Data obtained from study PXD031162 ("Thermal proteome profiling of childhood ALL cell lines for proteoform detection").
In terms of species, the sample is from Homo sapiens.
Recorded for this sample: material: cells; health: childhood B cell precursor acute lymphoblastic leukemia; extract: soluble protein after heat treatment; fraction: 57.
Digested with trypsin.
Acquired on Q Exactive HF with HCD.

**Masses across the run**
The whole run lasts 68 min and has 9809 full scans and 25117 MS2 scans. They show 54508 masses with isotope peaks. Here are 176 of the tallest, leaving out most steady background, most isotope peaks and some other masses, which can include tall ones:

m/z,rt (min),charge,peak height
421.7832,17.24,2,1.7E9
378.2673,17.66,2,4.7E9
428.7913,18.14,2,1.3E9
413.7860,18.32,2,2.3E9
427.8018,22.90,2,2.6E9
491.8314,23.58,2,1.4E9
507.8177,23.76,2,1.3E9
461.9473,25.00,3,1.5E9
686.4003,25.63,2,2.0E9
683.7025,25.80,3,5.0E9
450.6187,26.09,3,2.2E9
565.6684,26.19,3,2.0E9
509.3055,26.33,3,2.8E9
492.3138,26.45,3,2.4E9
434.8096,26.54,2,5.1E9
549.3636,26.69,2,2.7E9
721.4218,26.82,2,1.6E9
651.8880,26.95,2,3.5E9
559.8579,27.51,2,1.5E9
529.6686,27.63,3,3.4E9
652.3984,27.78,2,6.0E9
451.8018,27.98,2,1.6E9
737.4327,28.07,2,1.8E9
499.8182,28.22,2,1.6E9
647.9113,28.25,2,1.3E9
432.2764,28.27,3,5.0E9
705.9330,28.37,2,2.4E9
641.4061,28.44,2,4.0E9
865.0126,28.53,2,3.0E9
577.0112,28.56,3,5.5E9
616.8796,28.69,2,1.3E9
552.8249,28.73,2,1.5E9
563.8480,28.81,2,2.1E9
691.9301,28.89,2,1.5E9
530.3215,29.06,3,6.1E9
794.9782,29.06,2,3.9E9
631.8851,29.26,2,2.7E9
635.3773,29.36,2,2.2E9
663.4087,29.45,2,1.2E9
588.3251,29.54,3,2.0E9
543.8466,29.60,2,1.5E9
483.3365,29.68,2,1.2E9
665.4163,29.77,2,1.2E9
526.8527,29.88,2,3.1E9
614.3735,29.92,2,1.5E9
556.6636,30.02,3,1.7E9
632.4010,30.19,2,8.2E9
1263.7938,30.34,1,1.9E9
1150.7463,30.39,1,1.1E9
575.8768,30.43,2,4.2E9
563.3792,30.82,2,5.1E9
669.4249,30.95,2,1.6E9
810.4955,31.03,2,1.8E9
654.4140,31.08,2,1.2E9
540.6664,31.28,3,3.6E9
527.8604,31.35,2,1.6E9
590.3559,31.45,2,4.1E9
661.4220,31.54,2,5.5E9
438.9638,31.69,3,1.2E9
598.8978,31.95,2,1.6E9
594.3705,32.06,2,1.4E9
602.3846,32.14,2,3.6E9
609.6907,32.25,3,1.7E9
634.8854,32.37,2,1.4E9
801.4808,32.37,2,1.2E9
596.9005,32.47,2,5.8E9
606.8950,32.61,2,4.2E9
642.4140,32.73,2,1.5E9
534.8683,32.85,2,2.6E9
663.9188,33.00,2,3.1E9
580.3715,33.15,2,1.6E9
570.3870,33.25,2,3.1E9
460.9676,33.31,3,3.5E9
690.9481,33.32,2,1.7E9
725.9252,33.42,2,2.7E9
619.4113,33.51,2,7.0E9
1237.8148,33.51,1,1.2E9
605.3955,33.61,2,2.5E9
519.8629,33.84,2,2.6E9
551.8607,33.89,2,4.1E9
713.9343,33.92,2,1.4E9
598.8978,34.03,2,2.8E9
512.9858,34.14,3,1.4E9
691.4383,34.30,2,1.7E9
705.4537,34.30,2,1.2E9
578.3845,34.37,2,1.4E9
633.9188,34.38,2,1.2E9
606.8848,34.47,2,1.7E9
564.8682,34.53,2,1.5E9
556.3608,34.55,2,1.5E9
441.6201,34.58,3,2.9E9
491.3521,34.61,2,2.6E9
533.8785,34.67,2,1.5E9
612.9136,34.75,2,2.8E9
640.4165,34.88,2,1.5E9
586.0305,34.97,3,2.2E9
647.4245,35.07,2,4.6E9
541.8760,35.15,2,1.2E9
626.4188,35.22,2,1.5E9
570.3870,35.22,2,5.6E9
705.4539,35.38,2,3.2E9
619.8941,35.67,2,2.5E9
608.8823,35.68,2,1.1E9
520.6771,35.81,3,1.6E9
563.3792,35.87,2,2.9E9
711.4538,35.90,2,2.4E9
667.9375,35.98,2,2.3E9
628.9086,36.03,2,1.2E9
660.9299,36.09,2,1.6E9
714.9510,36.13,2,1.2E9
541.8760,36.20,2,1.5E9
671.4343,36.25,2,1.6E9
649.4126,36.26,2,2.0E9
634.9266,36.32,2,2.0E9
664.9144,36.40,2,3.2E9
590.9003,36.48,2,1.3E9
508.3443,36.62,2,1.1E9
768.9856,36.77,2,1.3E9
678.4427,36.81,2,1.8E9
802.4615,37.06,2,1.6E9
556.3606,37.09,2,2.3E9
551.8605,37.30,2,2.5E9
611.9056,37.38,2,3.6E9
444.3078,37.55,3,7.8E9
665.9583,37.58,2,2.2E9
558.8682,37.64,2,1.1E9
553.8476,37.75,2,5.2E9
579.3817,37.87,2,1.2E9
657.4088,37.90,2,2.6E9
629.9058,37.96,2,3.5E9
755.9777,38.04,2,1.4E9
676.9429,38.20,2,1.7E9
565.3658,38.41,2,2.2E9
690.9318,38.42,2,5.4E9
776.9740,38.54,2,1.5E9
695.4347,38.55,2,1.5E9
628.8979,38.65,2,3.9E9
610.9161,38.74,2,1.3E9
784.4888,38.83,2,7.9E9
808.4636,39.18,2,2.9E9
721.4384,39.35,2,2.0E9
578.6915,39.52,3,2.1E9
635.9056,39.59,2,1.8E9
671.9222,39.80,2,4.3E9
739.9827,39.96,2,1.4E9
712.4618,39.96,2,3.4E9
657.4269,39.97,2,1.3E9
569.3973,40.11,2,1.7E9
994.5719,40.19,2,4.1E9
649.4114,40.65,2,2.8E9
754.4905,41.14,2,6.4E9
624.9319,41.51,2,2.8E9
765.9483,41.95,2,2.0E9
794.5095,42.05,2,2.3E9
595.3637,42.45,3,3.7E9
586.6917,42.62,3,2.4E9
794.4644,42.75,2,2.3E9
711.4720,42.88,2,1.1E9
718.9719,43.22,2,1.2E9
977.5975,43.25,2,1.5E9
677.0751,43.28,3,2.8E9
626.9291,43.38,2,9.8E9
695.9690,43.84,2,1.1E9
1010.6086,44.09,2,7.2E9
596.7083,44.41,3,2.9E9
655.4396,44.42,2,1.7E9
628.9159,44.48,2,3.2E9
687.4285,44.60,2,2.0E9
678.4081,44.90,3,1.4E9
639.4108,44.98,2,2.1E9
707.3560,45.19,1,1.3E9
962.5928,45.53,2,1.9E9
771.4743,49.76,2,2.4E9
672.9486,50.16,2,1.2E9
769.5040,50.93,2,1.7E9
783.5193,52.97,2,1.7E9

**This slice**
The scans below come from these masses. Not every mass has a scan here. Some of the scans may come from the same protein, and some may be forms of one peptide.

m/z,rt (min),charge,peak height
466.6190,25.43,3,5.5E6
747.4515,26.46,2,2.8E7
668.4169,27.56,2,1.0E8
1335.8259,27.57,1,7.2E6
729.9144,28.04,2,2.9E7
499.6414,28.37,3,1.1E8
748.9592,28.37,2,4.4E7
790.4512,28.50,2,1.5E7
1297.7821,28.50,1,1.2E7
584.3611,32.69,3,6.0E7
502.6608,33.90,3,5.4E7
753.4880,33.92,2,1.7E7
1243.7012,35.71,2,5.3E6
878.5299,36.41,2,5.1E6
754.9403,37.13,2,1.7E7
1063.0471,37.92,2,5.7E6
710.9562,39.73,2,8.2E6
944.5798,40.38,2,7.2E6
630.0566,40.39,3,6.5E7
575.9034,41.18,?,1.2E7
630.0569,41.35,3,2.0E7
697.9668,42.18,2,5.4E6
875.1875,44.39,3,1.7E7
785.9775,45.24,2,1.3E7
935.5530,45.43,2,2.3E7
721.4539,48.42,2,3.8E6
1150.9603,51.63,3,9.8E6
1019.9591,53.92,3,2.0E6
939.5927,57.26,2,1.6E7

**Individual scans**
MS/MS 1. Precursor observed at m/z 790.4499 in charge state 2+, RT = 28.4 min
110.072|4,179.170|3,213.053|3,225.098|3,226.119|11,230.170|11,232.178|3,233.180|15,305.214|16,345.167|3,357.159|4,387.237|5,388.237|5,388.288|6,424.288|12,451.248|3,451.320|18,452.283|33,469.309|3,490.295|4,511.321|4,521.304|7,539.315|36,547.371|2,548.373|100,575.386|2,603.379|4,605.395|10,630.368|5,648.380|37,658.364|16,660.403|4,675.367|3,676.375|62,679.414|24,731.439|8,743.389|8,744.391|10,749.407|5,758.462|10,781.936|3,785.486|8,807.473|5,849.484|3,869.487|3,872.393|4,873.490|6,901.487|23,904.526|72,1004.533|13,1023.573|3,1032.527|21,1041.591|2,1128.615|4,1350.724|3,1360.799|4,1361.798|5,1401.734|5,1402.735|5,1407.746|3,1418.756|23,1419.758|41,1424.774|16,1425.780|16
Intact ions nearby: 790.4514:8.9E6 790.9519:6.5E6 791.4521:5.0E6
Candidate: [+304.2071]-FSHPQMPK[+304.2071]
Conf.: very strong, 99%
Protein: T-complex protein 1 subunit epsilon (CCT5, P48643)
Peak assignments:
- 451.320: y(1)
- 548.373: y(2)
- 679.414: y(3)
- 807.473: y(4)
- 904.526: y(5)
- 1041.591: y(6)
- 1128.615: y(7)
- 452.283: b(1)
- 539.315: b(2)
- 676.375: b(3)
- 901.487: b(5)
- 451.248: b(5)^2+
- 1032.527: b(6)
- 658.364: b(3)-H2O
- 424.288: a(1)
- 511.321: a(2)
- 648.380: a(3)
- 873.490: a(5)
- 1004.533: a(6)
- 781.936: precursor-NH3^2+
- 225.098: int SH
- 226.119: int PQ
- 357.159: int PQM
- 110.072: H immonium
- 305.214: cleaved tag

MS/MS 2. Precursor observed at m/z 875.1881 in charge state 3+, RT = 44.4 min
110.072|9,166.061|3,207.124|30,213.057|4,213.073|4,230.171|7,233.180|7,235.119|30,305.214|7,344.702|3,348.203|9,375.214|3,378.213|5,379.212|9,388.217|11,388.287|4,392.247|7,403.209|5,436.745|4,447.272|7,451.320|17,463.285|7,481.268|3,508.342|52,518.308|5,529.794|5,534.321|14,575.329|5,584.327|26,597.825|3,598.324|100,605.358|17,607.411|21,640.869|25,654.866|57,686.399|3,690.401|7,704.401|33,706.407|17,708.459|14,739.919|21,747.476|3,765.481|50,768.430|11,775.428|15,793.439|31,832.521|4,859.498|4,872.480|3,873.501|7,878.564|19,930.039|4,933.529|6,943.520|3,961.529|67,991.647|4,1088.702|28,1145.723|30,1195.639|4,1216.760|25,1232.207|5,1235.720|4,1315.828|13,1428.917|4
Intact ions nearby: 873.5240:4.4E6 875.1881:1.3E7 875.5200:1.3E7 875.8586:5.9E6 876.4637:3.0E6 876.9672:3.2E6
Candidate: [+304.2071]-SAAATSPAPHLVAGPLLGTVGK[+304.2071]
Conf.: very strong, 99%
Protein: Protein capicua homolog (CIC, Q96RK0)
Peak assignments:
- 451.320: y(1)
- 508.342: y(2)
- 607.411: y(3)
- 708.459: y(4)
- 765.481: y(5)
- 878.564: y(6)
- 991.647: y(7)
- 1088.702: y(8)
- 1145.723: y(9)
- 1216.760: y(10)
- 1315.828: y(11)
- 1428.917: y(12)
- 392.247: b(1)
- 463.285: b(2)
- 534.321: b(3)
- 605.358: b(4)
- 706.407: b(5)
- 793.439: b(6)
- 961.529: b(8)
- 1195.639: b(10)
- 598.324: b(10)^2+
- 654.866: b(11)^2+
- 704.401: b(12)^2+
- 739.919: b(13)^2+
- 768.430: b(14)^2+
- 873.501: b(16)^2+
- 930.039: b(17)^2+
- 747.476: y(5)-H2O
- 775.428: b(6)-H2O
- 872.480: b(7)-H2O
- 943.520: b(8)-H2O
- 933.529: a(8)
- 207.124: int PH-CO
- 235.119: int PH
- 348.203: int PHL
- 403.209: int PAPH
- 447.272: int PHLV
- 518.308: int PHLVA
- 575.329: int PHLVAG
- 110.072: H immonium
- 305.214: cleaved tag

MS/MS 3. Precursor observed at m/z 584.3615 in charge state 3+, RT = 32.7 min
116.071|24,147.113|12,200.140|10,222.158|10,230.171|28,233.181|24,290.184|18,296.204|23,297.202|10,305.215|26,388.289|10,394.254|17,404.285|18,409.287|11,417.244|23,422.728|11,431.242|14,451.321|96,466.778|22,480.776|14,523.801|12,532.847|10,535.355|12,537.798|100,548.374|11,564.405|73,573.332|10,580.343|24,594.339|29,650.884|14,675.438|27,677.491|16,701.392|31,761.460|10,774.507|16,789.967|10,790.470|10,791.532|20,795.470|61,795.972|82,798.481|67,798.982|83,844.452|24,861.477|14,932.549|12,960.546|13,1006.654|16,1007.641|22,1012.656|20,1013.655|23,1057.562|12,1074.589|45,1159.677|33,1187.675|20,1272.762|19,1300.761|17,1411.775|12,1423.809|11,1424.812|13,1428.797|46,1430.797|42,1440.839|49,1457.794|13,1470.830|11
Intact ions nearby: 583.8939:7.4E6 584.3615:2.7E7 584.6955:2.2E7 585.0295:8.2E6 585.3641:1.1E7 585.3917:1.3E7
Candidate: unidentified

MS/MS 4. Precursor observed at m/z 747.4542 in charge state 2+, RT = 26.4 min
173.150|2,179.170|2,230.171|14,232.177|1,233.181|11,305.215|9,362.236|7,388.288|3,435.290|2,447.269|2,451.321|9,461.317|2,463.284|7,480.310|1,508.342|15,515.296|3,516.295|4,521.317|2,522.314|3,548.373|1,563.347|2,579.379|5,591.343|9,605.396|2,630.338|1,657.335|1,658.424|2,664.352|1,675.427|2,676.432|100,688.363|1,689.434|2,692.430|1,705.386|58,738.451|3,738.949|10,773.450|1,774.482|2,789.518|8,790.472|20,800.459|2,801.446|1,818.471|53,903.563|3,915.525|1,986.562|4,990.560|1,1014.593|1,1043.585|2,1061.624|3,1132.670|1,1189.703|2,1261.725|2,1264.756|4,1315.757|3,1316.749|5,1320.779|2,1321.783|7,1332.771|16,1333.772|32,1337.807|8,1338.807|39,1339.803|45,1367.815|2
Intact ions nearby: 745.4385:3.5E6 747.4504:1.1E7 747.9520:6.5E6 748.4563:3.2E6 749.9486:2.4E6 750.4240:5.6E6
Candidate: [+304.2071]-GTQNIPAGK[+304.2071]
Conf.: very strong, 99%
Protein: Transcriptional repressor p66-alpha (GATAD2A, Q86YP4)
Peak assignments:
- 451.321: y(1)
- 508.342: y(2)
- 579.379: y(3)
- 676.432: y(4)
- 789.518: y(5)
- 903.563: y(6)
- 1132.670: y(8)
- 362.236: b(1)
- 463.284: b(2)
- 591.343: b(3)
- 705.386: b(4)
- 818.471: b(5)
- 915.525: b(6)
- 986.562: b(7)
- 1043.585: b(8)
- 658.424: y(4)-H2O
- 1014.593: y(7)-NH3
- 688.363: b(4)-NH3
- 800.459: b(5)-H2O
- 801.446: b(5)-NH3
- 435.290: a(2)
- 563.347: a(3)
- 790.472: a(5)
- 738.451: precursor-H2O^2+
- 305.215: cleaved tag

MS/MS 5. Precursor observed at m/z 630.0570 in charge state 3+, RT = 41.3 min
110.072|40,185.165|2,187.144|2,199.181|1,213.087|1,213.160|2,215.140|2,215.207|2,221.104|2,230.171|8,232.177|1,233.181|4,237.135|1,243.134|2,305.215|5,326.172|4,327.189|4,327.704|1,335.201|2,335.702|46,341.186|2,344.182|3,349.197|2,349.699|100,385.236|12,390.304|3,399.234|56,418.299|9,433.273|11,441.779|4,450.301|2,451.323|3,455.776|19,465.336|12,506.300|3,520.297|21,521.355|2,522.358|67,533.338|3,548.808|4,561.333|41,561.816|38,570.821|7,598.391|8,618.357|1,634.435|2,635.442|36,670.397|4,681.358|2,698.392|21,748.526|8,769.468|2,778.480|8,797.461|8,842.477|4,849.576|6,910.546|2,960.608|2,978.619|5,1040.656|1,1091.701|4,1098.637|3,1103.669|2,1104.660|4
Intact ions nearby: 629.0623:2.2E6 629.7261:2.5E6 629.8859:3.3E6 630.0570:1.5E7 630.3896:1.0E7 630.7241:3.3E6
Candidate: no reliable match

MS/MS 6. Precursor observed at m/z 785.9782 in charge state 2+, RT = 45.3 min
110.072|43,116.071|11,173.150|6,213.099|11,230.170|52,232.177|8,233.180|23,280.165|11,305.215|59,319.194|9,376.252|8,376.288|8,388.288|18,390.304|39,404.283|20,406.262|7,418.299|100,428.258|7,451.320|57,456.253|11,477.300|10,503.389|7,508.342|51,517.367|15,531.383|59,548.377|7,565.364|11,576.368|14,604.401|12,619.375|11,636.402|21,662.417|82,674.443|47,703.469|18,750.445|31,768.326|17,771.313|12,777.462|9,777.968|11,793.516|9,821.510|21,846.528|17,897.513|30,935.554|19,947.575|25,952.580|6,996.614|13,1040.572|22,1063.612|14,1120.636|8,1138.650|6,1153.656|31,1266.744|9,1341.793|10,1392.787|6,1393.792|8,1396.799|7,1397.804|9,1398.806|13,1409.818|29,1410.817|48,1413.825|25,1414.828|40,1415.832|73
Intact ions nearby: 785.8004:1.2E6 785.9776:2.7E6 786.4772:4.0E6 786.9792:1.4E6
Candidate: [+304.2071]-LLE[+14.0157]FNQGK[+304.2071]
Conf.: strong, 90%
Protein: Glycine--tRNA ligase (GARS1, P41250)
Peak assignments:
- 451.320: y(1)
- 508.342: y(2)
- 636.402: y(3)
- 750.445: y(4)
- 897.513: y(5)
- 1040.572: y(6)
- 1153.656: y(7)
- 418.299: b(1)
- 531.383: b(2)
- 674.443: b(3)
- 821.510: b(4)
- 935.554: b(5)
- 1063.612: b(6)
- 1120.636: b(7)
- 619.375: y(3)-NH3
- 390.304: a(1)
- 503.389: a(2)
- 793.516: a(4)
- 777.462: precursor-NH3^2+
- 305.215: cleaved tag
- 777.968: precursor-NH3^2+ iso1

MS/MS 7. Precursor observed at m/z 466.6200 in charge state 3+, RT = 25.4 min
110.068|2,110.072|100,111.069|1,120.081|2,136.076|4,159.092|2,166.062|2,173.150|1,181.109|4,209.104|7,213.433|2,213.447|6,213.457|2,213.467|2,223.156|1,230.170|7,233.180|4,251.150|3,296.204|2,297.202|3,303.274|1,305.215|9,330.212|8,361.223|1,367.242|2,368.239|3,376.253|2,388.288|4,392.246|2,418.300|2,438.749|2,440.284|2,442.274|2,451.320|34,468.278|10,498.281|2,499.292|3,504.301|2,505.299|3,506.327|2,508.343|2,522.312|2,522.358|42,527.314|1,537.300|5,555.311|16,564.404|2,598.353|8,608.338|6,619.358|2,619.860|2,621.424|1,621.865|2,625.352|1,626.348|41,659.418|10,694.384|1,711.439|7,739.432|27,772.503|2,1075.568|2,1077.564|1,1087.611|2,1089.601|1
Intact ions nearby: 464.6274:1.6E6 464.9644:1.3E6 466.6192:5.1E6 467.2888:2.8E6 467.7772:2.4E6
Candidate: [+304.2071]-YSALHAK[+304.2071]
Conf.: very strong, 99%
Protein: Phosphoacetylglucosamine mutase (PGM3, O95394)
Peak assignments:
- 451.320: y(1)
- 522.358: y(2)
- 659.418: y(3)
- 330.212: y(3)^2+
- 772.503: y(4)
- 468.278: b(1)
- 555.311: b(2)
- 626.348: b(3)
- 739.432: b(4)
- 438.749: b(5)^2+
- 537.300: b(2)-H2O
- 608.338: b(3)-H2O
- 440.284: a(1)
- 527.314: a(2)
- 598.353: a(3)
- 711.439: a(4)
- 181.109: int HA-CO
- 209.104: int HA
- 223.156: int LH-CO
- 251.150: int LH
- 110.072: H immonium
- 136.076: Y immonium
- 305.215: cleaved tag

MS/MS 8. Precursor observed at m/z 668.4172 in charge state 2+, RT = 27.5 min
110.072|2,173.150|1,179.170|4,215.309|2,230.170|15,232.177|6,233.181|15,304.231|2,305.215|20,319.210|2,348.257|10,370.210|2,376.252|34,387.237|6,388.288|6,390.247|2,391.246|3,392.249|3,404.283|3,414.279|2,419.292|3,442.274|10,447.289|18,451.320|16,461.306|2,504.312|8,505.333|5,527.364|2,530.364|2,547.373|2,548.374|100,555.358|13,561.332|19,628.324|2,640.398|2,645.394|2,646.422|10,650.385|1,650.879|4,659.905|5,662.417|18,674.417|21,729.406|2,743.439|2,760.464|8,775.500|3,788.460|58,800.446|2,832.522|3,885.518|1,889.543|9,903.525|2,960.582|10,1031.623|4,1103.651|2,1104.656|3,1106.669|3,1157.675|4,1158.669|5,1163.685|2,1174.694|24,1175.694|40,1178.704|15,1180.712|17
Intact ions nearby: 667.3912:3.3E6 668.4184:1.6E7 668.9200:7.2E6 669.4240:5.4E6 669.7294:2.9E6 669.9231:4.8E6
Candidate: [+304.2071]-AAGGLNPK[+304.2071]
Conf.: very strong, 99%
Protein: Purine nucleoside phosphorylase (PNP, P00491)
Peak assignments:
- 451.320: y(1)
- 548.374: y(2)
- 662.417: y(3)
- 775.500: y(4)
- 832.522: y(5)
- 889.543: y(6)
- 960.582: y(7)
- 376.252: b(1)
- 447.289: b(2)
- 504.312: b(3)
- 561.332: b(4)
- 674.417: b(5)
- 788.460: b(6)
- 885.518: b(7)
- 530.364: y(2)-H2O
- 645.394: y(3)-NH3
- 348.257: a(1)
- 419.292: a(2)
- 646.422: a(5)
- 760.464: a(6)
- 659.905: precursor-NH3^2+
- 305.215: cleaved tag

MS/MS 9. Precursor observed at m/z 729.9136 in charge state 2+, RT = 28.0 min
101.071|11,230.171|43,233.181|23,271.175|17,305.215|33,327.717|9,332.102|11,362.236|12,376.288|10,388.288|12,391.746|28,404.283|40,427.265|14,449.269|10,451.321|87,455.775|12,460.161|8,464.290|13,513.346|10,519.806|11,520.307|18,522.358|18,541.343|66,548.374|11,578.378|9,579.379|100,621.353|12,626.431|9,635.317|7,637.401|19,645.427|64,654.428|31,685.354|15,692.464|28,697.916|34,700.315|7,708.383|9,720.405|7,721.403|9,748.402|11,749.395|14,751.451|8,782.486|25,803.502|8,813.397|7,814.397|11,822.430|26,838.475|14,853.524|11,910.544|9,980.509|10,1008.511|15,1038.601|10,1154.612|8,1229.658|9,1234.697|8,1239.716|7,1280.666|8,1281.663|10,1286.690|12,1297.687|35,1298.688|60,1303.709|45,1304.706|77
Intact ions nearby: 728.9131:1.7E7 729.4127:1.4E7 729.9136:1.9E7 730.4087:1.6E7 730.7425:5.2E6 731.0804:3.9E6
Candidate: [+304.2071]-GSATSNWK[+304.2071]
Conf.: very strong, 99%
Protein: Transcriptional repressor p66-alpha (GATAD2A, Q86YP4)
Peak assignments:
- 451.321: y(1)
- 637.401: y(2)
- 751.451: y(3)
- 838.475: y(4)
- 362.236: b(1)
- 449.269: b(2)
- 520.307: b(3)
- 621.353: b(4)
- 708.383: b(5)
- 822.430: b(6)
- 1008.511: b(7)
- 980.509: a(7)
- 721.403: precursor-NH3^2+
- 305.215: cleaved tag

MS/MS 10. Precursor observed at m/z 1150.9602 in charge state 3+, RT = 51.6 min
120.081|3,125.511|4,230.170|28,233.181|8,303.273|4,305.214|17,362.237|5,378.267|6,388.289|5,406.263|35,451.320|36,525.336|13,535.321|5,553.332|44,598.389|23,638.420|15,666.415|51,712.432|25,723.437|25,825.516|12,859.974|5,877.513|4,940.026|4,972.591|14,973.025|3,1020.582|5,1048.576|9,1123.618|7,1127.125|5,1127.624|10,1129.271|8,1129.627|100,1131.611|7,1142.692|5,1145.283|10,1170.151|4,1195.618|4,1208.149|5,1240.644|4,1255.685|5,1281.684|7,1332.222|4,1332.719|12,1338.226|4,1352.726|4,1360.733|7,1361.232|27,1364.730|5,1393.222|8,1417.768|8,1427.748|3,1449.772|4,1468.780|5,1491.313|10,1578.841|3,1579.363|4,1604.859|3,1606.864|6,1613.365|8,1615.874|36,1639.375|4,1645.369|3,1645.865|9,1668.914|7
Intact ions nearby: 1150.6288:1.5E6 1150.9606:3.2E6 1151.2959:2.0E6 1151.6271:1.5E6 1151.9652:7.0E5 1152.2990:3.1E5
Candidate: [+304.2071]-TFIGPGGNM[+15.9949]PGYLRPETAQGIFLNFK[+304.2071] selected as M+1
Conf.: strong, 90%
Protein: Glycine--tRNA ligase (GARS1, P41250)
Peak assignments:
- 451.320: y(1)
- 598.389: y(2)
- 712.432: y(3)
- 825.516: y(4)
- 972.591: y(5)
- 1142.692: y(7)
- 406.263: b(1)
- 553.332: b(2)
- 666.415: b(3)
- 723.437: b(4)
- 877.513: b(6)
- 1048.576: b(8)
- 1195.618: b(9)
- 535.321: b(2)-H2O
- 1131.611: b(9)-CH4SO
- 378.267: a(1)
- 525.336: a(2)
- 638.420: a(3)
- 1020.582: a(8)
- 120.081: F immonium
- 305.214: cleaved tag

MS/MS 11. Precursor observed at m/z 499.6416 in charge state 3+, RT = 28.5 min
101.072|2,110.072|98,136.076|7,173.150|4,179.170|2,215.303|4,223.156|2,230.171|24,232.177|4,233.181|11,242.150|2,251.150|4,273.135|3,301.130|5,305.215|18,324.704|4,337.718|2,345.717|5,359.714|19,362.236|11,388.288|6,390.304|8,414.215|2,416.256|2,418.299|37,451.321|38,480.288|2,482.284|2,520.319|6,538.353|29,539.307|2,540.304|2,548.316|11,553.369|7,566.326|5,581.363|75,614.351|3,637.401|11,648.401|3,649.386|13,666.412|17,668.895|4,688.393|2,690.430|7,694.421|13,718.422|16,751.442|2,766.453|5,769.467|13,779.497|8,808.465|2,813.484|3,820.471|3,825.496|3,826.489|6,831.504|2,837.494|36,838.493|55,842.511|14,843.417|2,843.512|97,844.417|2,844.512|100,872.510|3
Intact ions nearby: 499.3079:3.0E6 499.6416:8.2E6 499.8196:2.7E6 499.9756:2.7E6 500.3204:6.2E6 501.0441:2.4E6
Candidate: [+304.2071]-IYHLQSK[+304.2071]
Conf.: very strong, 99%
Protein: Phosphatidylinositol transfer protein alpha isoform (PITPNA, Q00169)
Peak assignments:
- 451.321: y(1)
- 538.353: y(2)
- 666.412: y(3)
- 779.497: y(4)
- 418.299: b(1)
- 581.363: b(2)
- 718.422: b(3)
- 359.714: b(3)^2+
- 831.504: b(4)
- 416.256: b(4)^2+
- 480.288: b(5)^2+
- 648.401: y(3)-H2O
- 649.386: y(3)-NH3
- 324.704: y(3)-H2O^2+
- 390.304: a(1)
- 553.369: a(2)
- 690.430: a(3)
- 223.156: int HL-CO
- 242.150: int LQ
- 251.150: int HL
- 273.135: int YH-CO
- 301.130: int YH
- 414.215: int YHL
- 101.072: Q immonium
- 110.072: H immonium
- 136.076: Y immonium
- 305.215: cleaved tag

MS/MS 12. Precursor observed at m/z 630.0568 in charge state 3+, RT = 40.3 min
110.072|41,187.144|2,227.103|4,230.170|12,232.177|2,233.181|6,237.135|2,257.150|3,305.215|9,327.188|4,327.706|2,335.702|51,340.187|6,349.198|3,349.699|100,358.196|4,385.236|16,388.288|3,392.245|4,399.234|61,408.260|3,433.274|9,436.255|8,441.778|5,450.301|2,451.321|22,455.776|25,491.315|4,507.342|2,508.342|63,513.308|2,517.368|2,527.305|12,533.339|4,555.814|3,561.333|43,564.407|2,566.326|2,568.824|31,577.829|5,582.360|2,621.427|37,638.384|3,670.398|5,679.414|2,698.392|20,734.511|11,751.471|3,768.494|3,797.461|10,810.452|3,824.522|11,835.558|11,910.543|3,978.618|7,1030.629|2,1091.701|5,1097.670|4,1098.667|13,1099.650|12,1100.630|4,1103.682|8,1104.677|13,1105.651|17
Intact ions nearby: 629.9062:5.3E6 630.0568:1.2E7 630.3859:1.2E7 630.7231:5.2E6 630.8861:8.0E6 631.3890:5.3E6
Candidate: [+304.2071]-QQHVIE[+14.0157]TLIGK[+304.2071]
Conf.: strong, 90%
Protein: T-complex protein 1 subunit epsilon (CCT5, P48643)
Peak assignments:
- 451.321: y(1)
- 508.342: y(2)
- 621.427: y(3)
- 734.511: y(4)
- 835.558: y(5)
- 978.618: y(6)
- 1091.701: y(7)
- 433.274: b(1)
- 561.333: b(2)
- 698.392: b(3)
- 349.699: b(3)^2+
- 797.461: b(4)
- 399.234: b(4)^2+
- 910.543: b(5)
- 455.776: b(5)^2+
- 527.305: b(6)^2+
- 577.829: b(7)^2+
- 491.315: y(2)-NH3
- 568.824: b(7)-H2O^2+
- 533.339: a(2)
- 670.398: a(3)
- 237.135: int HV
- 257.150: int IE[+14.0157]
- 340.187: int IE[+14.0157]T-H2O
- 358.196: int IE[+14.0157]T
- 110.072: H immonium
- 305.215: cleaved tag

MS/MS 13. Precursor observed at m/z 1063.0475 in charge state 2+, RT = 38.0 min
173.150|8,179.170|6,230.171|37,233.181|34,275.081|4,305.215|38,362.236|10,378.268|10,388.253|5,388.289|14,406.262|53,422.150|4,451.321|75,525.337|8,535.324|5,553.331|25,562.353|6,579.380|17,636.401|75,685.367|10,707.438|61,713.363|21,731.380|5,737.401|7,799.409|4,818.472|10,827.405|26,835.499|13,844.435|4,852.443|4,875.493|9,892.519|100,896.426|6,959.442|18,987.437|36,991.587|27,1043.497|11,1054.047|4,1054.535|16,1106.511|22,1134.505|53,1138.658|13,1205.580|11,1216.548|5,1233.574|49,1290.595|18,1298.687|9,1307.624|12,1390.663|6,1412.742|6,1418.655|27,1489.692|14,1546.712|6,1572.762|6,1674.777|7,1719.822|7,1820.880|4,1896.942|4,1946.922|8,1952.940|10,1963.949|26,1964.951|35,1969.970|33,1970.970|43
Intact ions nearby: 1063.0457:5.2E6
Candidate: [+304.2071]-TFC[+57.0215]NC[+57.0215]FVGQAGQK[+304.2071]
Conf.: very strong, 99%
Protein: Phospholipase A-2-activating protein (PLAA, Q9Y263)
Peak assignments:
- 451.321: y(1)
- 579.380: y(2)
- 636.401: y(3)
- 707.438: y(4)
- 835.499: y(5)
- 892.519: y(6)
- 991.587: y(7)
- 1138.658: y(8)
- 1298.687: y(9)
- 1412.742: y(10)
- 1572.762: y(11)
- 1719.822: y(12)
- 406.262: b(1)
- 553.331: b(2)
- 713.363: b(3)
- 827.405: b(4)
- 987.437: b(5)
- 1134.505: b(6)
- 1233.574: b(7)
- 1290.595: b(8)
- 1418.655: b(9)
- 1489.692: b(10)
- 1546.712: b(11)
- 1674.777: b(12)
- 562.353: y(2)-NH3
- 818.472: y(5)-NH3
- 875.493: y(6)-NH3
- 535.324: b(2)-H2O
- 1216.548: b(7)-NH3
- 378.268: a(1)
- 525.337: a(2)
- 685.367: a(3)
- 799.409: a(4)
- 959.442: a(5)
- 1106.511: a(6)
- 1205.580: a(7)
- 1390.663: a(9)
- 1054.047: precursor-H2O^2+
- 1054.535: precursor-NH3^2+
- 275.081: int C[+57.0215]N
- 422.150: int FC[+57.0215]N
- 305.215: cleaved tag

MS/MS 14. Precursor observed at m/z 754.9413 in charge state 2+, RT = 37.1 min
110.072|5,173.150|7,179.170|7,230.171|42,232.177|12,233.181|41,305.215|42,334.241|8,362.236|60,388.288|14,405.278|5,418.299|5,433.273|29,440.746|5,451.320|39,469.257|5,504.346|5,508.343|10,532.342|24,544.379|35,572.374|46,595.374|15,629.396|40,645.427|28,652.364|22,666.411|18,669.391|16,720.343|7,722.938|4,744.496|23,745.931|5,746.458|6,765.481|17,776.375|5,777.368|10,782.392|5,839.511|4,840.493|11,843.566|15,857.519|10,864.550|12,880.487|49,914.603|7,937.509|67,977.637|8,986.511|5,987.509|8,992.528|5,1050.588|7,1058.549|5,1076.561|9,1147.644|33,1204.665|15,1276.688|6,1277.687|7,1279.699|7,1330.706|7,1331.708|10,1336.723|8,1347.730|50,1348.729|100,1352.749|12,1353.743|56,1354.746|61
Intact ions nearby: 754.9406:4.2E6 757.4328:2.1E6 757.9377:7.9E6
Candidate: [+304.2071]-GPLGPNW[+31.9898]K[+304.2071]
Conf.: strong, 90%
Protein: Phosphatidylinositol transfer protein alpha isoform (PITPNA, Q00169) (or a close relative)
Peak assignments:
- 451.320: y(1)
- 669.391: y(2)
- 880.487: y(4)
- 440.746: y(4)^2+
- 937.509: y(5)
- 469.257: y(5)^2+
- 1050.588: y(6)
- 1147.644: y(7)
- 362.236: b(1)
- 572.374: b(3)
- 629.396: b(4)
- 840.493: b(6)
- 652.364: y(2)-NH3
- 334.241: a(1)
- 544.379: a(3)
- 745.931: precursor-H2O^2+
- 305.215: cleaved tag

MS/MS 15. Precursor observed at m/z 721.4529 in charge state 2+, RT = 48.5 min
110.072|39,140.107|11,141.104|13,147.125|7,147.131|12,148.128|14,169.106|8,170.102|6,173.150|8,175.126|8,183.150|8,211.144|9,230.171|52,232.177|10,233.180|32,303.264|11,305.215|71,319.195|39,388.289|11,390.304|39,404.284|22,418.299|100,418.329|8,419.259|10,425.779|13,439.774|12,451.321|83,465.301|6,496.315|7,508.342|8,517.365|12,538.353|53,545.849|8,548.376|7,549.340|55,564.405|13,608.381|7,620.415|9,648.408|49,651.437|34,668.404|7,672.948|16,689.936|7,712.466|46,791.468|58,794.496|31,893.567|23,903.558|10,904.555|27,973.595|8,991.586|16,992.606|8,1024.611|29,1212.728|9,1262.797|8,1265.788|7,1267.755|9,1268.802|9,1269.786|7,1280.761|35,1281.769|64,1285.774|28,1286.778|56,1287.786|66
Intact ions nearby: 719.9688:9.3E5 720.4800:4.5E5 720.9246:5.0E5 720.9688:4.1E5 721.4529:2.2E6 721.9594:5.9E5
Candidate: [+304.2071]-LMVE[+14.0157]LSK[+304.2071]
Conf.: strong, 90%
Protein: T-complex protein 1 subunit epsilon (CCT5, P48643)
Peak assignments:
- 451.321: y(1)
- 538.353: y(2)
- 651.437: y(3)
- 794.496: y(4)
- 893.567: y(5)
- 1024.611: y(6)
- 418.299: b(1)
- 549.340: b(2)
- 648.408: b(3)
- 791.468: b(4)
- 904.555: b(5)
- 991.586: b(6)
- 390.304: a(1)
- 620.415: a(3)
- 305.215: cleaved tag

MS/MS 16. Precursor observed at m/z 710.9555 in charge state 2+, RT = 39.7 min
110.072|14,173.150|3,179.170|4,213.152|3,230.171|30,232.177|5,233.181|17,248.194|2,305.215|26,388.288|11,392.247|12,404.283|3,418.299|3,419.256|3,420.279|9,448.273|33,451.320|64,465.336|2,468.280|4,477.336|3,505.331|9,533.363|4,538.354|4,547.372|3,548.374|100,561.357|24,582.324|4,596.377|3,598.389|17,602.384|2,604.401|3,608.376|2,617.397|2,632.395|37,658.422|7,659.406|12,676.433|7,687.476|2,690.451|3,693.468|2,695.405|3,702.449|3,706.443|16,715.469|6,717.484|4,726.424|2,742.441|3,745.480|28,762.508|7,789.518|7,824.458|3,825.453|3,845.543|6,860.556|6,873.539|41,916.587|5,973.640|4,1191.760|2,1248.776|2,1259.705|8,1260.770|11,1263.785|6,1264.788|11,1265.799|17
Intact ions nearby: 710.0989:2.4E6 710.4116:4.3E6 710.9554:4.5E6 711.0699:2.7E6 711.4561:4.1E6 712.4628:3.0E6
Candidate: [+304.2071]-E[+14.0157]LALQPK[+304.2071]
Conf.: strong, 90%
Protein: Glycine--tRNA ligase (GARS1, P41250)
Peak assignments:
- 451.320: y(1)
- 548.374: y(2)
- 676.433: y(3)
- 789.518: y(4)
- 860.556: y(5)
- 973.640: y(6)
- 448.273: b(1)
- 561.357: b(2)
- 632.395: b(3)
- 745.480: b(4)
- 873.539: b(5)
- 658.422: y(3)-H2O
- 659.406: y(3)-NH3
- 420.279: a(1)
- 533.363: a(2)
- 604.401: a(3)
- 717.484: a(4)
- 845.543: a(5)
- 702.449: precursor-NH3^2+
- 305.215: cleaved tag

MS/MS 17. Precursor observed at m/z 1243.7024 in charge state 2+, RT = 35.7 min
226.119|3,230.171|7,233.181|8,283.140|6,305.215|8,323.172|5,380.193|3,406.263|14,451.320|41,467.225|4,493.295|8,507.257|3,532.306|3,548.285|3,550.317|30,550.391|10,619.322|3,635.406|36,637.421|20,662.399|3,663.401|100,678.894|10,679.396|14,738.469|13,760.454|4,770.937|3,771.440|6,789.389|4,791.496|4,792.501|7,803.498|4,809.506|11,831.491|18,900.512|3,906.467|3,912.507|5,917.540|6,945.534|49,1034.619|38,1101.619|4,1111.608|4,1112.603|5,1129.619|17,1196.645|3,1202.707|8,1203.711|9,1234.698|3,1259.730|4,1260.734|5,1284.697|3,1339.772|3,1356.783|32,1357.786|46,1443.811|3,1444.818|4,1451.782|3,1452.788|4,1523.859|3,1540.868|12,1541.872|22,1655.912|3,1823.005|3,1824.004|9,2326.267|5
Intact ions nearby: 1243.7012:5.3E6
Candidate: [+304.2071]-TSGLPANPSPGPAPQATSVK[+304.2071] selected as M+1
Conf.: very strong, 99%
Protein: KAT8 regulatory NSL complex subunit 3 (KANSL3, Q9P2N6)
Peak assignments:
- 451.320: y(1)
- 550.391: y(2)
- 637.421: y(3)
- 738.469: y(4)
- 809.506: y(5)
- 1034.619: y(7)
- 1202.707: y(9)
- 1259.730: y(10)
- 1356.783: y(11)
- 678.894: y(11)^2+
- 1443.811: y(12)
- 1540.868: y(13)
- 770.937: y(13)^2+
- 1823.005: y(16)
- 406.263: b(1)
- 493.295: b(2)
- 550.317: b(3)
- 663.401: b(4)
- 760.454: b(5)
- 831.491: b(6)
- 945.534: b(7)
- 1129.619: b(9)
- 1451.782: b(13)
- 791.496: y(5)-H2O
- 532.306: b(3)-H2O
- 1111.608: b(9)-H2O
- 635.406: a(4)
- 803.498: a(6)
- 917.540: a(7)
- 1101.619: a(9)
- 1234.698: precursor-NH3^2+
- 226.119: int PQ
- 283.140: int PAN
- 323.172: int PGPA
- 380.193: int PANP
- 467.225: int PANPS
- 507.257: int PSPGPA
- 548.285: int PGPAPQ
- 305.215: cleaved tag
- 679.396: y(11)^2+ iso1
- 771.440: y(13)^2+ iso1
- 792.501: y(5)-H2O iso1
- 1112.603: b(9)-H2O iso1
- 1203.711: y(9) iso1
- 1260.734: y(10) iso1
- 1357.786: y(11) iso1
- 1444.818: y(12) iso1
- 1452.788: b(13) iso1
- 1541.872: y(13) iso1
- 1824.004: y(16) iso1

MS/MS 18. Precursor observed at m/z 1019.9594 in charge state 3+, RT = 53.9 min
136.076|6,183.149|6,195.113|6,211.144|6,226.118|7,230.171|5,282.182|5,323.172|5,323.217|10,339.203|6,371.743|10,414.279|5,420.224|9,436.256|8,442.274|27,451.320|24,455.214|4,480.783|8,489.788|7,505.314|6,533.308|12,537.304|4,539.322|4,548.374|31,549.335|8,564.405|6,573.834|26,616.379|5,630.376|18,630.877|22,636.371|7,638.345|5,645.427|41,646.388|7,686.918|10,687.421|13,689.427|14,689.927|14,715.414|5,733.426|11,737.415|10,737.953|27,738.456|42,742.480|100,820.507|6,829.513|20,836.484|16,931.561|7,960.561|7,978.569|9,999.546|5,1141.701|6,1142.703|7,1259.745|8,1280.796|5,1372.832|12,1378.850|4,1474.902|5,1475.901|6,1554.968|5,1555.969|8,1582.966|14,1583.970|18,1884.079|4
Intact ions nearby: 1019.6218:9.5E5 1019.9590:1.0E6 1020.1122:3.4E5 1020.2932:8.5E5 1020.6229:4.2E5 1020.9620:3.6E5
Candidate: [+304.2071]-HPPALGTPALLPLPPPQLLSPPPK[+304.2071] selected as M+1
Conf.: very strong, 99%
Protein: Protein capicua homolog (CIC, Q96RK0)
Peak assignments:
- 451.320: y(1)
- 548.374: y(2)
- 645.427: y(3)
- 323.217: y(3)^2+
- 742.480: y(4)
- 371.743: y(4)^2+
- 829.513: y(5)
- 1280.796: y(9)
- 689.427: y(10)^2+
- 1474.902: y(11)
- 737.953: y(11)^2+
- 442.274: b(1)
- 539.322: b(2)
- 820.507: b(5)
- 978.569: b(7)
- 489.788: b(7)^2+
- 573.834: b(9)^2+
- 1259.745: b(10)
- 630.376: b(10)^2+
- 1372.832: b(11)
- 686.918: b(11)^2+
- 1582.966: b(13)
- 960.561: b(7)-H2O
- 480.783: b(7)-H2O^2+
- 414.279: a(1)
- 1554.968: a(13)
- 183.149: int LP-CO
- 195.113: int PP
- 211.144: int LP
- 226.118: int PQ
- 282.182: int PAL
- 323.172: int PPQ
- 339.203: int PQL
- 420.224: int PPPQ
- 436.256: int PPQL
- 533.308: int PPPQL
- 537.304: int PPALGT
- 636.371: int PPQLLS
- 630.877: b(10)^2+ iso1
- 687.421: b(11)^2+ iso1
- 689.927: y(10)^2+ iso1
- 738.456: y(11)^2+ iso1
- 1475.901: y(11) iso1
- 1555.969: a(13) iso1
- 1583.970: b(13) iso1

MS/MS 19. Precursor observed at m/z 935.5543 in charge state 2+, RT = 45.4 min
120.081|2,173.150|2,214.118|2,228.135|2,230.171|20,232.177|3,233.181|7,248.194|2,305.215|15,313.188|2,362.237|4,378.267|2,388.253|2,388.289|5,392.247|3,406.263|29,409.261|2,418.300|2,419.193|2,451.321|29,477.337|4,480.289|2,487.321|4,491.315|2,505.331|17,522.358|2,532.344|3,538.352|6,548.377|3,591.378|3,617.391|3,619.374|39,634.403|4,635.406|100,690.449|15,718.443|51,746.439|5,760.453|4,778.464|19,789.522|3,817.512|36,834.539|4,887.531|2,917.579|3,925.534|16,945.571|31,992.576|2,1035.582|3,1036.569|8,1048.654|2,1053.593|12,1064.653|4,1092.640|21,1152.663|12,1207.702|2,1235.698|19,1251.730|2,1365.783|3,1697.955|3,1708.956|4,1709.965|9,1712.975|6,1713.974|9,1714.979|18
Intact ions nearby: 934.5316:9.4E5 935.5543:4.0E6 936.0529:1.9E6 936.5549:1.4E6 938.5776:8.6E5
Candidate: [+304.2071]-TVNVVQFE[+14.0157]PSK[+304.2071]
Conf.: strong, 90%
Protein: Glycine--tRNA ligase (GARS1, P41250)
Peak assignments:
- 451.321: y(1)
- 538.352: y(2)
- 635.406: y(3)
- 778.464: y(4)
- 925.534: y(5)
- 1053.593: y(6)
- 1152.663: y(7)
- 1251.730: y(8)
- 1365.783: y(9)
- 406.263: b(1)
- 505.331: b(2)
- 619.374: b(3)
- 718.443: b(4)
- 817.512: b(5)
- 945.571: b(6)
- 1092.640: b(7)
- 1235.698: b(8)
- 617.391: y(3)-H2O
- 760.453: y(4)-H2O
- 1035.582: y(6)-H2O
- 1036.569: y(6)-NH3
- 487.321: b(2)-H2O
- 378.267: a(1)
- 477.337: a(2)
- 591.378: a(3)
- 690.449: a(4)
- 789.522: a(5)
- 917.579: a(6)
- 1207.702: a(8)
- 214.118: int VN
- 228.135: int VQ
- 313.188: int VNV
- 419.193: int QFE[+14.0157]
- 120.081: F immonium
- 305.215: cleaved tag

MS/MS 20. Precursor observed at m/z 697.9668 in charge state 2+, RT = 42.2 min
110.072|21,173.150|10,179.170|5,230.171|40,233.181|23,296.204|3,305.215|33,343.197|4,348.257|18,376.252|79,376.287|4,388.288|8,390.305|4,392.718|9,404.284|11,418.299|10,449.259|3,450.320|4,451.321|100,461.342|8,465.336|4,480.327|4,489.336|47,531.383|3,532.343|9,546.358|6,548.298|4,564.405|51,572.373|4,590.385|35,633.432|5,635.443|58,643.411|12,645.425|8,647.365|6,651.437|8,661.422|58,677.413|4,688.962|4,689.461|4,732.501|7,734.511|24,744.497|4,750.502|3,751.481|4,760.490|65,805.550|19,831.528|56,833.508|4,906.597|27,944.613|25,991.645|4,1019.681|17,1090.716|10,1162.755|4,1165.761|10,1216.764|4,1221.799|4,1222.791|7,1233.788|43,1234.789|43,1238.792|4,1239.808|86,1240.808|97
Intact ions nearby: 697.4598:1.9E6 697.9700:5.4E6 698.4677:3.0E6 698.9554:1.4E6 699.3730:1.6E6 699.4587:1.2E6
Candidate: [+304.2071]-AITAVALK[+304.2071]
Conf.: strong, 85%
Competing matches: [+304.2071]-ALTAVALK[+304.2071] - very weak, 15%
I/L variants: identical fragment masses.
Protein: Unconventional myosin-Vc (MYO5C, Q9NQX4) (or a close relative)
Peak assignments, taking the likeliest candidate:
- 451.321: y(1)
- 564.405: y(2)
- 635.443: y(3)
- 734.511: y(4)
- 805.550: y(5)
- 906.597: y(6)
- 1019.681: y(7)
- 376.252: b(1)
- 489.336: b(2)
- 590.385: b(3)
- 661.422: b(4)
- 760.490: b(5)
- 831.528: b(6)
- 944.613: b(7)
- 572.373: b(3)-H2O
- 643.411: b(4)-H2O
- 348.257: a(1)
- 461.342: a(2)
- 732.501: a(5)
- 688.962: precursor-H2O^2+
- 343.197: int TAVA
- 305.215: cleaved tag
- 689.461: precursor-H2O^2+ iso1

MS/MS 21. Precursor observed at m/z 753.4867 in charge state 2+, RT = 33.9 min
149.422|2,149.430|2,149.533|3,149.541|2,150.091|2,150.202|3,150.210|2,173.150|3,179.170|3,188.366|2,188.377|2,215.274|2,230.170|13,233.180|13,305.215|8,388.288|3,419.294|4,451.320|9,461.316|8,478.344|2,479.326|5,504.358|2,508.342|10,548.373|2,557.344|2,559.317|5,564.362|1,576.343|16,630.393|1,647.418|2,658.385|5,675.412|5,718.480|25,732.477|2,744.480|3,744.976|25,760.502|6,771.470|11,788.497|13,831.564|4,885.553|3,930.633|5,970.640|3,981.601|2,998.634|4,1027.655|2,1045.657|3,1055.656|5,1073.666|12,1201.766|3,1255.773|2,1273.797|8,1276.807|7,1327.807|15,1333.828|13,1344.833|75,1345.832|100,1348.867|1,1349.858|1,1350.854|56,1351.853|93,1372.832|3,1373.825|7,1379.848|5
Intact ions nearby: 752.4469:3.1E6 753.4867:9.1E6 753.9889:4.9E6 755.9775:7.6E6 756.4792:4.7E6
Candidate: [+304.2071]-RDVLPLGK[+304.2071]
Conf.: very strong, 99%
Protein: Mini-chromosome maintenance complex-binding protein (MCMBP, Q9BTE3)
Peak assignments:
- 451.320: y(1)
- 508.342: y(2)
- 718.480: y(4)
- 831.564: y(5)
- 930.633: y(6)
- 1045.657: y(7)
- 461.316: b(1)
- 576.343: b(2)
- 675.412: b(3)
- 788.497: b(4)
- 885.553: b(5)
- 998.634: b(6)
- 1055.656: b(7)
- 1027.655: y(7)-H2O
- 559.317: b(2)-NH3
- 658.385: b(3)-NH3
- 771.470: b(4)-NH3
- 981.601: b(6)-NH3
- 647.418: a(3)
- 760.502: a(4)
- 970.640: a(6)
- 744.480: precursor-H2O^2+
- 744.976: precursor-NH3^2+
- 305.215: cleaved tag

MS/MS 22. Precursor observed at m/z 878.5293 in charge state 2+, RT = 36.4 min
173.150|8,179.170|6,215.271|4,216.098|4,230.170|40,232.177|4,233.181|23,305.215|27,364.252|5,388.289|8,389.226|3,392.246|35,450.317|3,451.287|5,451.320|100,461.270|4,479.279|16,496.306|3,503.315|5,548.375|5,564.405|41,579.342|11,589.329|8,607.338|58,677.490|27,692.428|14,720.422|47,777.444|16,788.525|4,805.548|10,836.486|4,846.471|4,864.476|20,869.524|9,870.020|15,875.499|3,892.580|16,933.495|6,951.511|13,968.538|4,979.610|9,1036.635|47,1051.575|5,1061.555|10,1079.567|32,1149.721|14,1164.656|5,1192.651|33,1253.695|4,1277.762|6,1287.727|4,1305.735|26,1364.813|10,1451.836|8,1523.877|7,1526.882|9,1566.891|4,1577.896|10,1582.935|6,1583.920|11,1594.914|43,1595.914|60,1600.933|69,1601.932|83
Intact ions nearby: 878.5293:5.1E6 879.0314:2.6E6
Candidate: [+304.2071]-SSQIGSSQLLK[+304.2071]
Conf.: very strong, 99%
Protein: KAT8 regulatory NSL complex subunit 3 (KANSL3, Q9P2N6)
Peak assignments:
- 451.320: y(1)
- 564.405: y(2)
- 677.490: y(3)
- 805.548: y(4)
- 892.580: y(5)
- 979.610: y(6)
- 1036.635: y(7)
- 1149.721: y(8)
- 1364.813: y(10)
- 392.246: b(1)
- 479.279: b(2)
- 607.338: b(3)
- 720.422: b(4)
- 777.444: b(5)
- 864.476: b(6)
- 951.511: b(7)
- 1079.567: b(8)
- 1192.651: b(9)
- 1305.735: b(10)
- 788.525: y(4)-NH3
- 461.270: b(2)-H2O
- 589.329: b(3)-H2O
- 846.471: b(6)-H2O
- 933.495: b(7)-H2O
- 1061.555: b(8)-H2O
- 1287.727: b(10)-H2O
- 364.252: a(1)
- 451.287: a(2)
- 579.342: a(3)
- 692.428: a(4)
- 836.486: a(6)
- 1051.575: a(8)
- 1164.656: a(9)
- 869.524: precursor-H2O^2+
- 870.020: precursor-NH3^2+
- 216.098: int SQ
- 305.215: cleaved tag

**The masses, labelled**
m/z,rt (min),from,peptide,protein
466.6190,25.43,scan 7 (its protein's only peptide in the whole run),[+304.2071]-YSALHAK[+304.2071],PGM3 (rests on one peptide)
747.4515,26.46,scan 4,[+304.2071]-GTQNIPAGK[+304.2071],GATAD2A
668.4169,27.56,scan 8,[+304.2071]-AAGGLNPK[+304.2071],PNP
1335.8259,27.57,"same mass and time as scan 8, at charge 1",[+304.2071]-AAGGLNPK[+304.2071],PNP
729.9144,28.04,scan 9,[+304.2071]-GSATSNWK[+304.2071],GATAD2A
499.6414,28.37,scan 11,[+304.2071]-IYHLQSK[+304.2071],PITPNA
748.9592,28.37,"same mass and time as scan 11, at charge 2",[+304.2071]-IYHLQSK[+304.2071],PITPNA
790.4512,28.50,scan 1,[+304.2071]-FSHPQMPK[+304.2071],CCT5
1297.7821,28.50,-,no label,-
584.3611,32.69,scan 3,no label,-
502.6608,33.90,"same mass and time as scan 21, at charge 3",[+304.2071]-RDVLPLGK[+304.2071],MCMBP
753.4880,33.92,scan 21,[+304.2071]-RDVLPLGK[+304.2071],MCMBP
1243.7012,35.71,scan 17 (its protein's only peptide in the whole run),[+304.2071]-TSGLPANPSPGPAPQATSVK[+304.2071] selected as M+1,KANSL3 (rests on one peptide)
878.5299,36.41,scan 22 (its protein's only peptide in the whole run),[+304.2071]-SSQIGSSQLLK[+304.2071],KANSL3 (rests on one peptide)
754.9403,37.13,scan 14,[+304.2071]-GPLGPNW[+31.9898]K[+304.2071],PITPNA (or a close relative)
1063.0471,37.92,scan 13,[+304.2071]-TFC[+57.0215]NC[+57.0215]FVGQAGQK[+304.2071],PLAA
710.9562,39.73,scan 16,[+304.2071]-E[+14.0157]LALQPK[+304.2071],GARS1
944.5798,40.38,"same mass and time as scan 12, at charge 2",[+304.2071]-QQHVIE[+14.0157]TLIGK[+304.2071],CCT5
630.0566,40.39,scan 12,[+304.2071]-QQHVIE[+14.0157]TLIGK[+304.2071],CCT5
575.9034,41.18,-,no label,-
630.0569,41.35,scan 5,no label,-
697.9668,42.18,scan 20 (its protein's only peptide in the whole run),[+304.2071]-AITAVALK[+304.2071],MYO5C (or a close relative) (rests on one peptide)
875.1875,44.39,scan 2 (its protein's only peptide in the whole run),[+304.2071]-SAAATSPAPHLVAGPLLGTVGK[+304.2071],CIC (rests on one peptide)
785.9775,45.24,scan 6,[+304.2071]-LLE[+14.0157]FNQGK[+304.2071],GARS1
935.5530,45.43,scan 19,[+304.2071]-TVNVVQFE[+14.0157]PSK[+304.2071],GARS1
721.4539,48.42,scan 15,[+304.2071]-LMVE[+14.0157]LSK[+304.2071],CCT5
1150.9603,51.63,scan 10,[+304.2071]-TFIGPGGNM[+15.9949]PGYLRPETAQGIFLNFK[+304.2071] selected as M+1,GARS1
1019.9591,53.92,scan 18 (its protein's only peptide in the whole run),[+304.2071]-HPPALGTPALLPLPPPQLLSPPPK[+304.2071] selected as M+1,CIC (rests on one peptide)
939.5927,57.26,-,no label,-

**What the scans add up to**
- Scans 1, 12 and 15: 3 peptides of T-complex protein 1 subunit epsilon (CCT5, P48643). These scans cover residues 90-96, 234-241 and 503-513 of its 541 residues.
- Scans 2 and 18: 2 peptides of Protein capicua homolog (CIC, Q96RK0). These scans cover residues 404-427 and 1643-1664 of its 2517 residues.
- Scans 4 and 9: 2 peptides of Transcriptional repressor p66-alpha (GATAD2A, Q86YP4). These scans cover residues 196-204 and 577-584 of its 633 residues.
- Scans 6, 10, 16 and 19: 4 peptides of Glycine--tRNA ligase (GARS1, P41250). These scans cover residues 109-115, 284-309, 311-318 and 491-501 of its 739 residues.
- Scans 11 and 14: 2 peptides of Phosphatidylinositol transfer protein alpha isoform (PITPNA, Q00169). These scans cover residues 61-67 and 171-178 of its 270 residues. 1 of the peptides could also come from a close relative.
- Scans 17 and 22: 2 peptides of KAT8 regulatory NSL complex subunit 3 (KANSL3, Q9P2N6). These scans cover residues 554-564 and 765-784 of its 904 residues.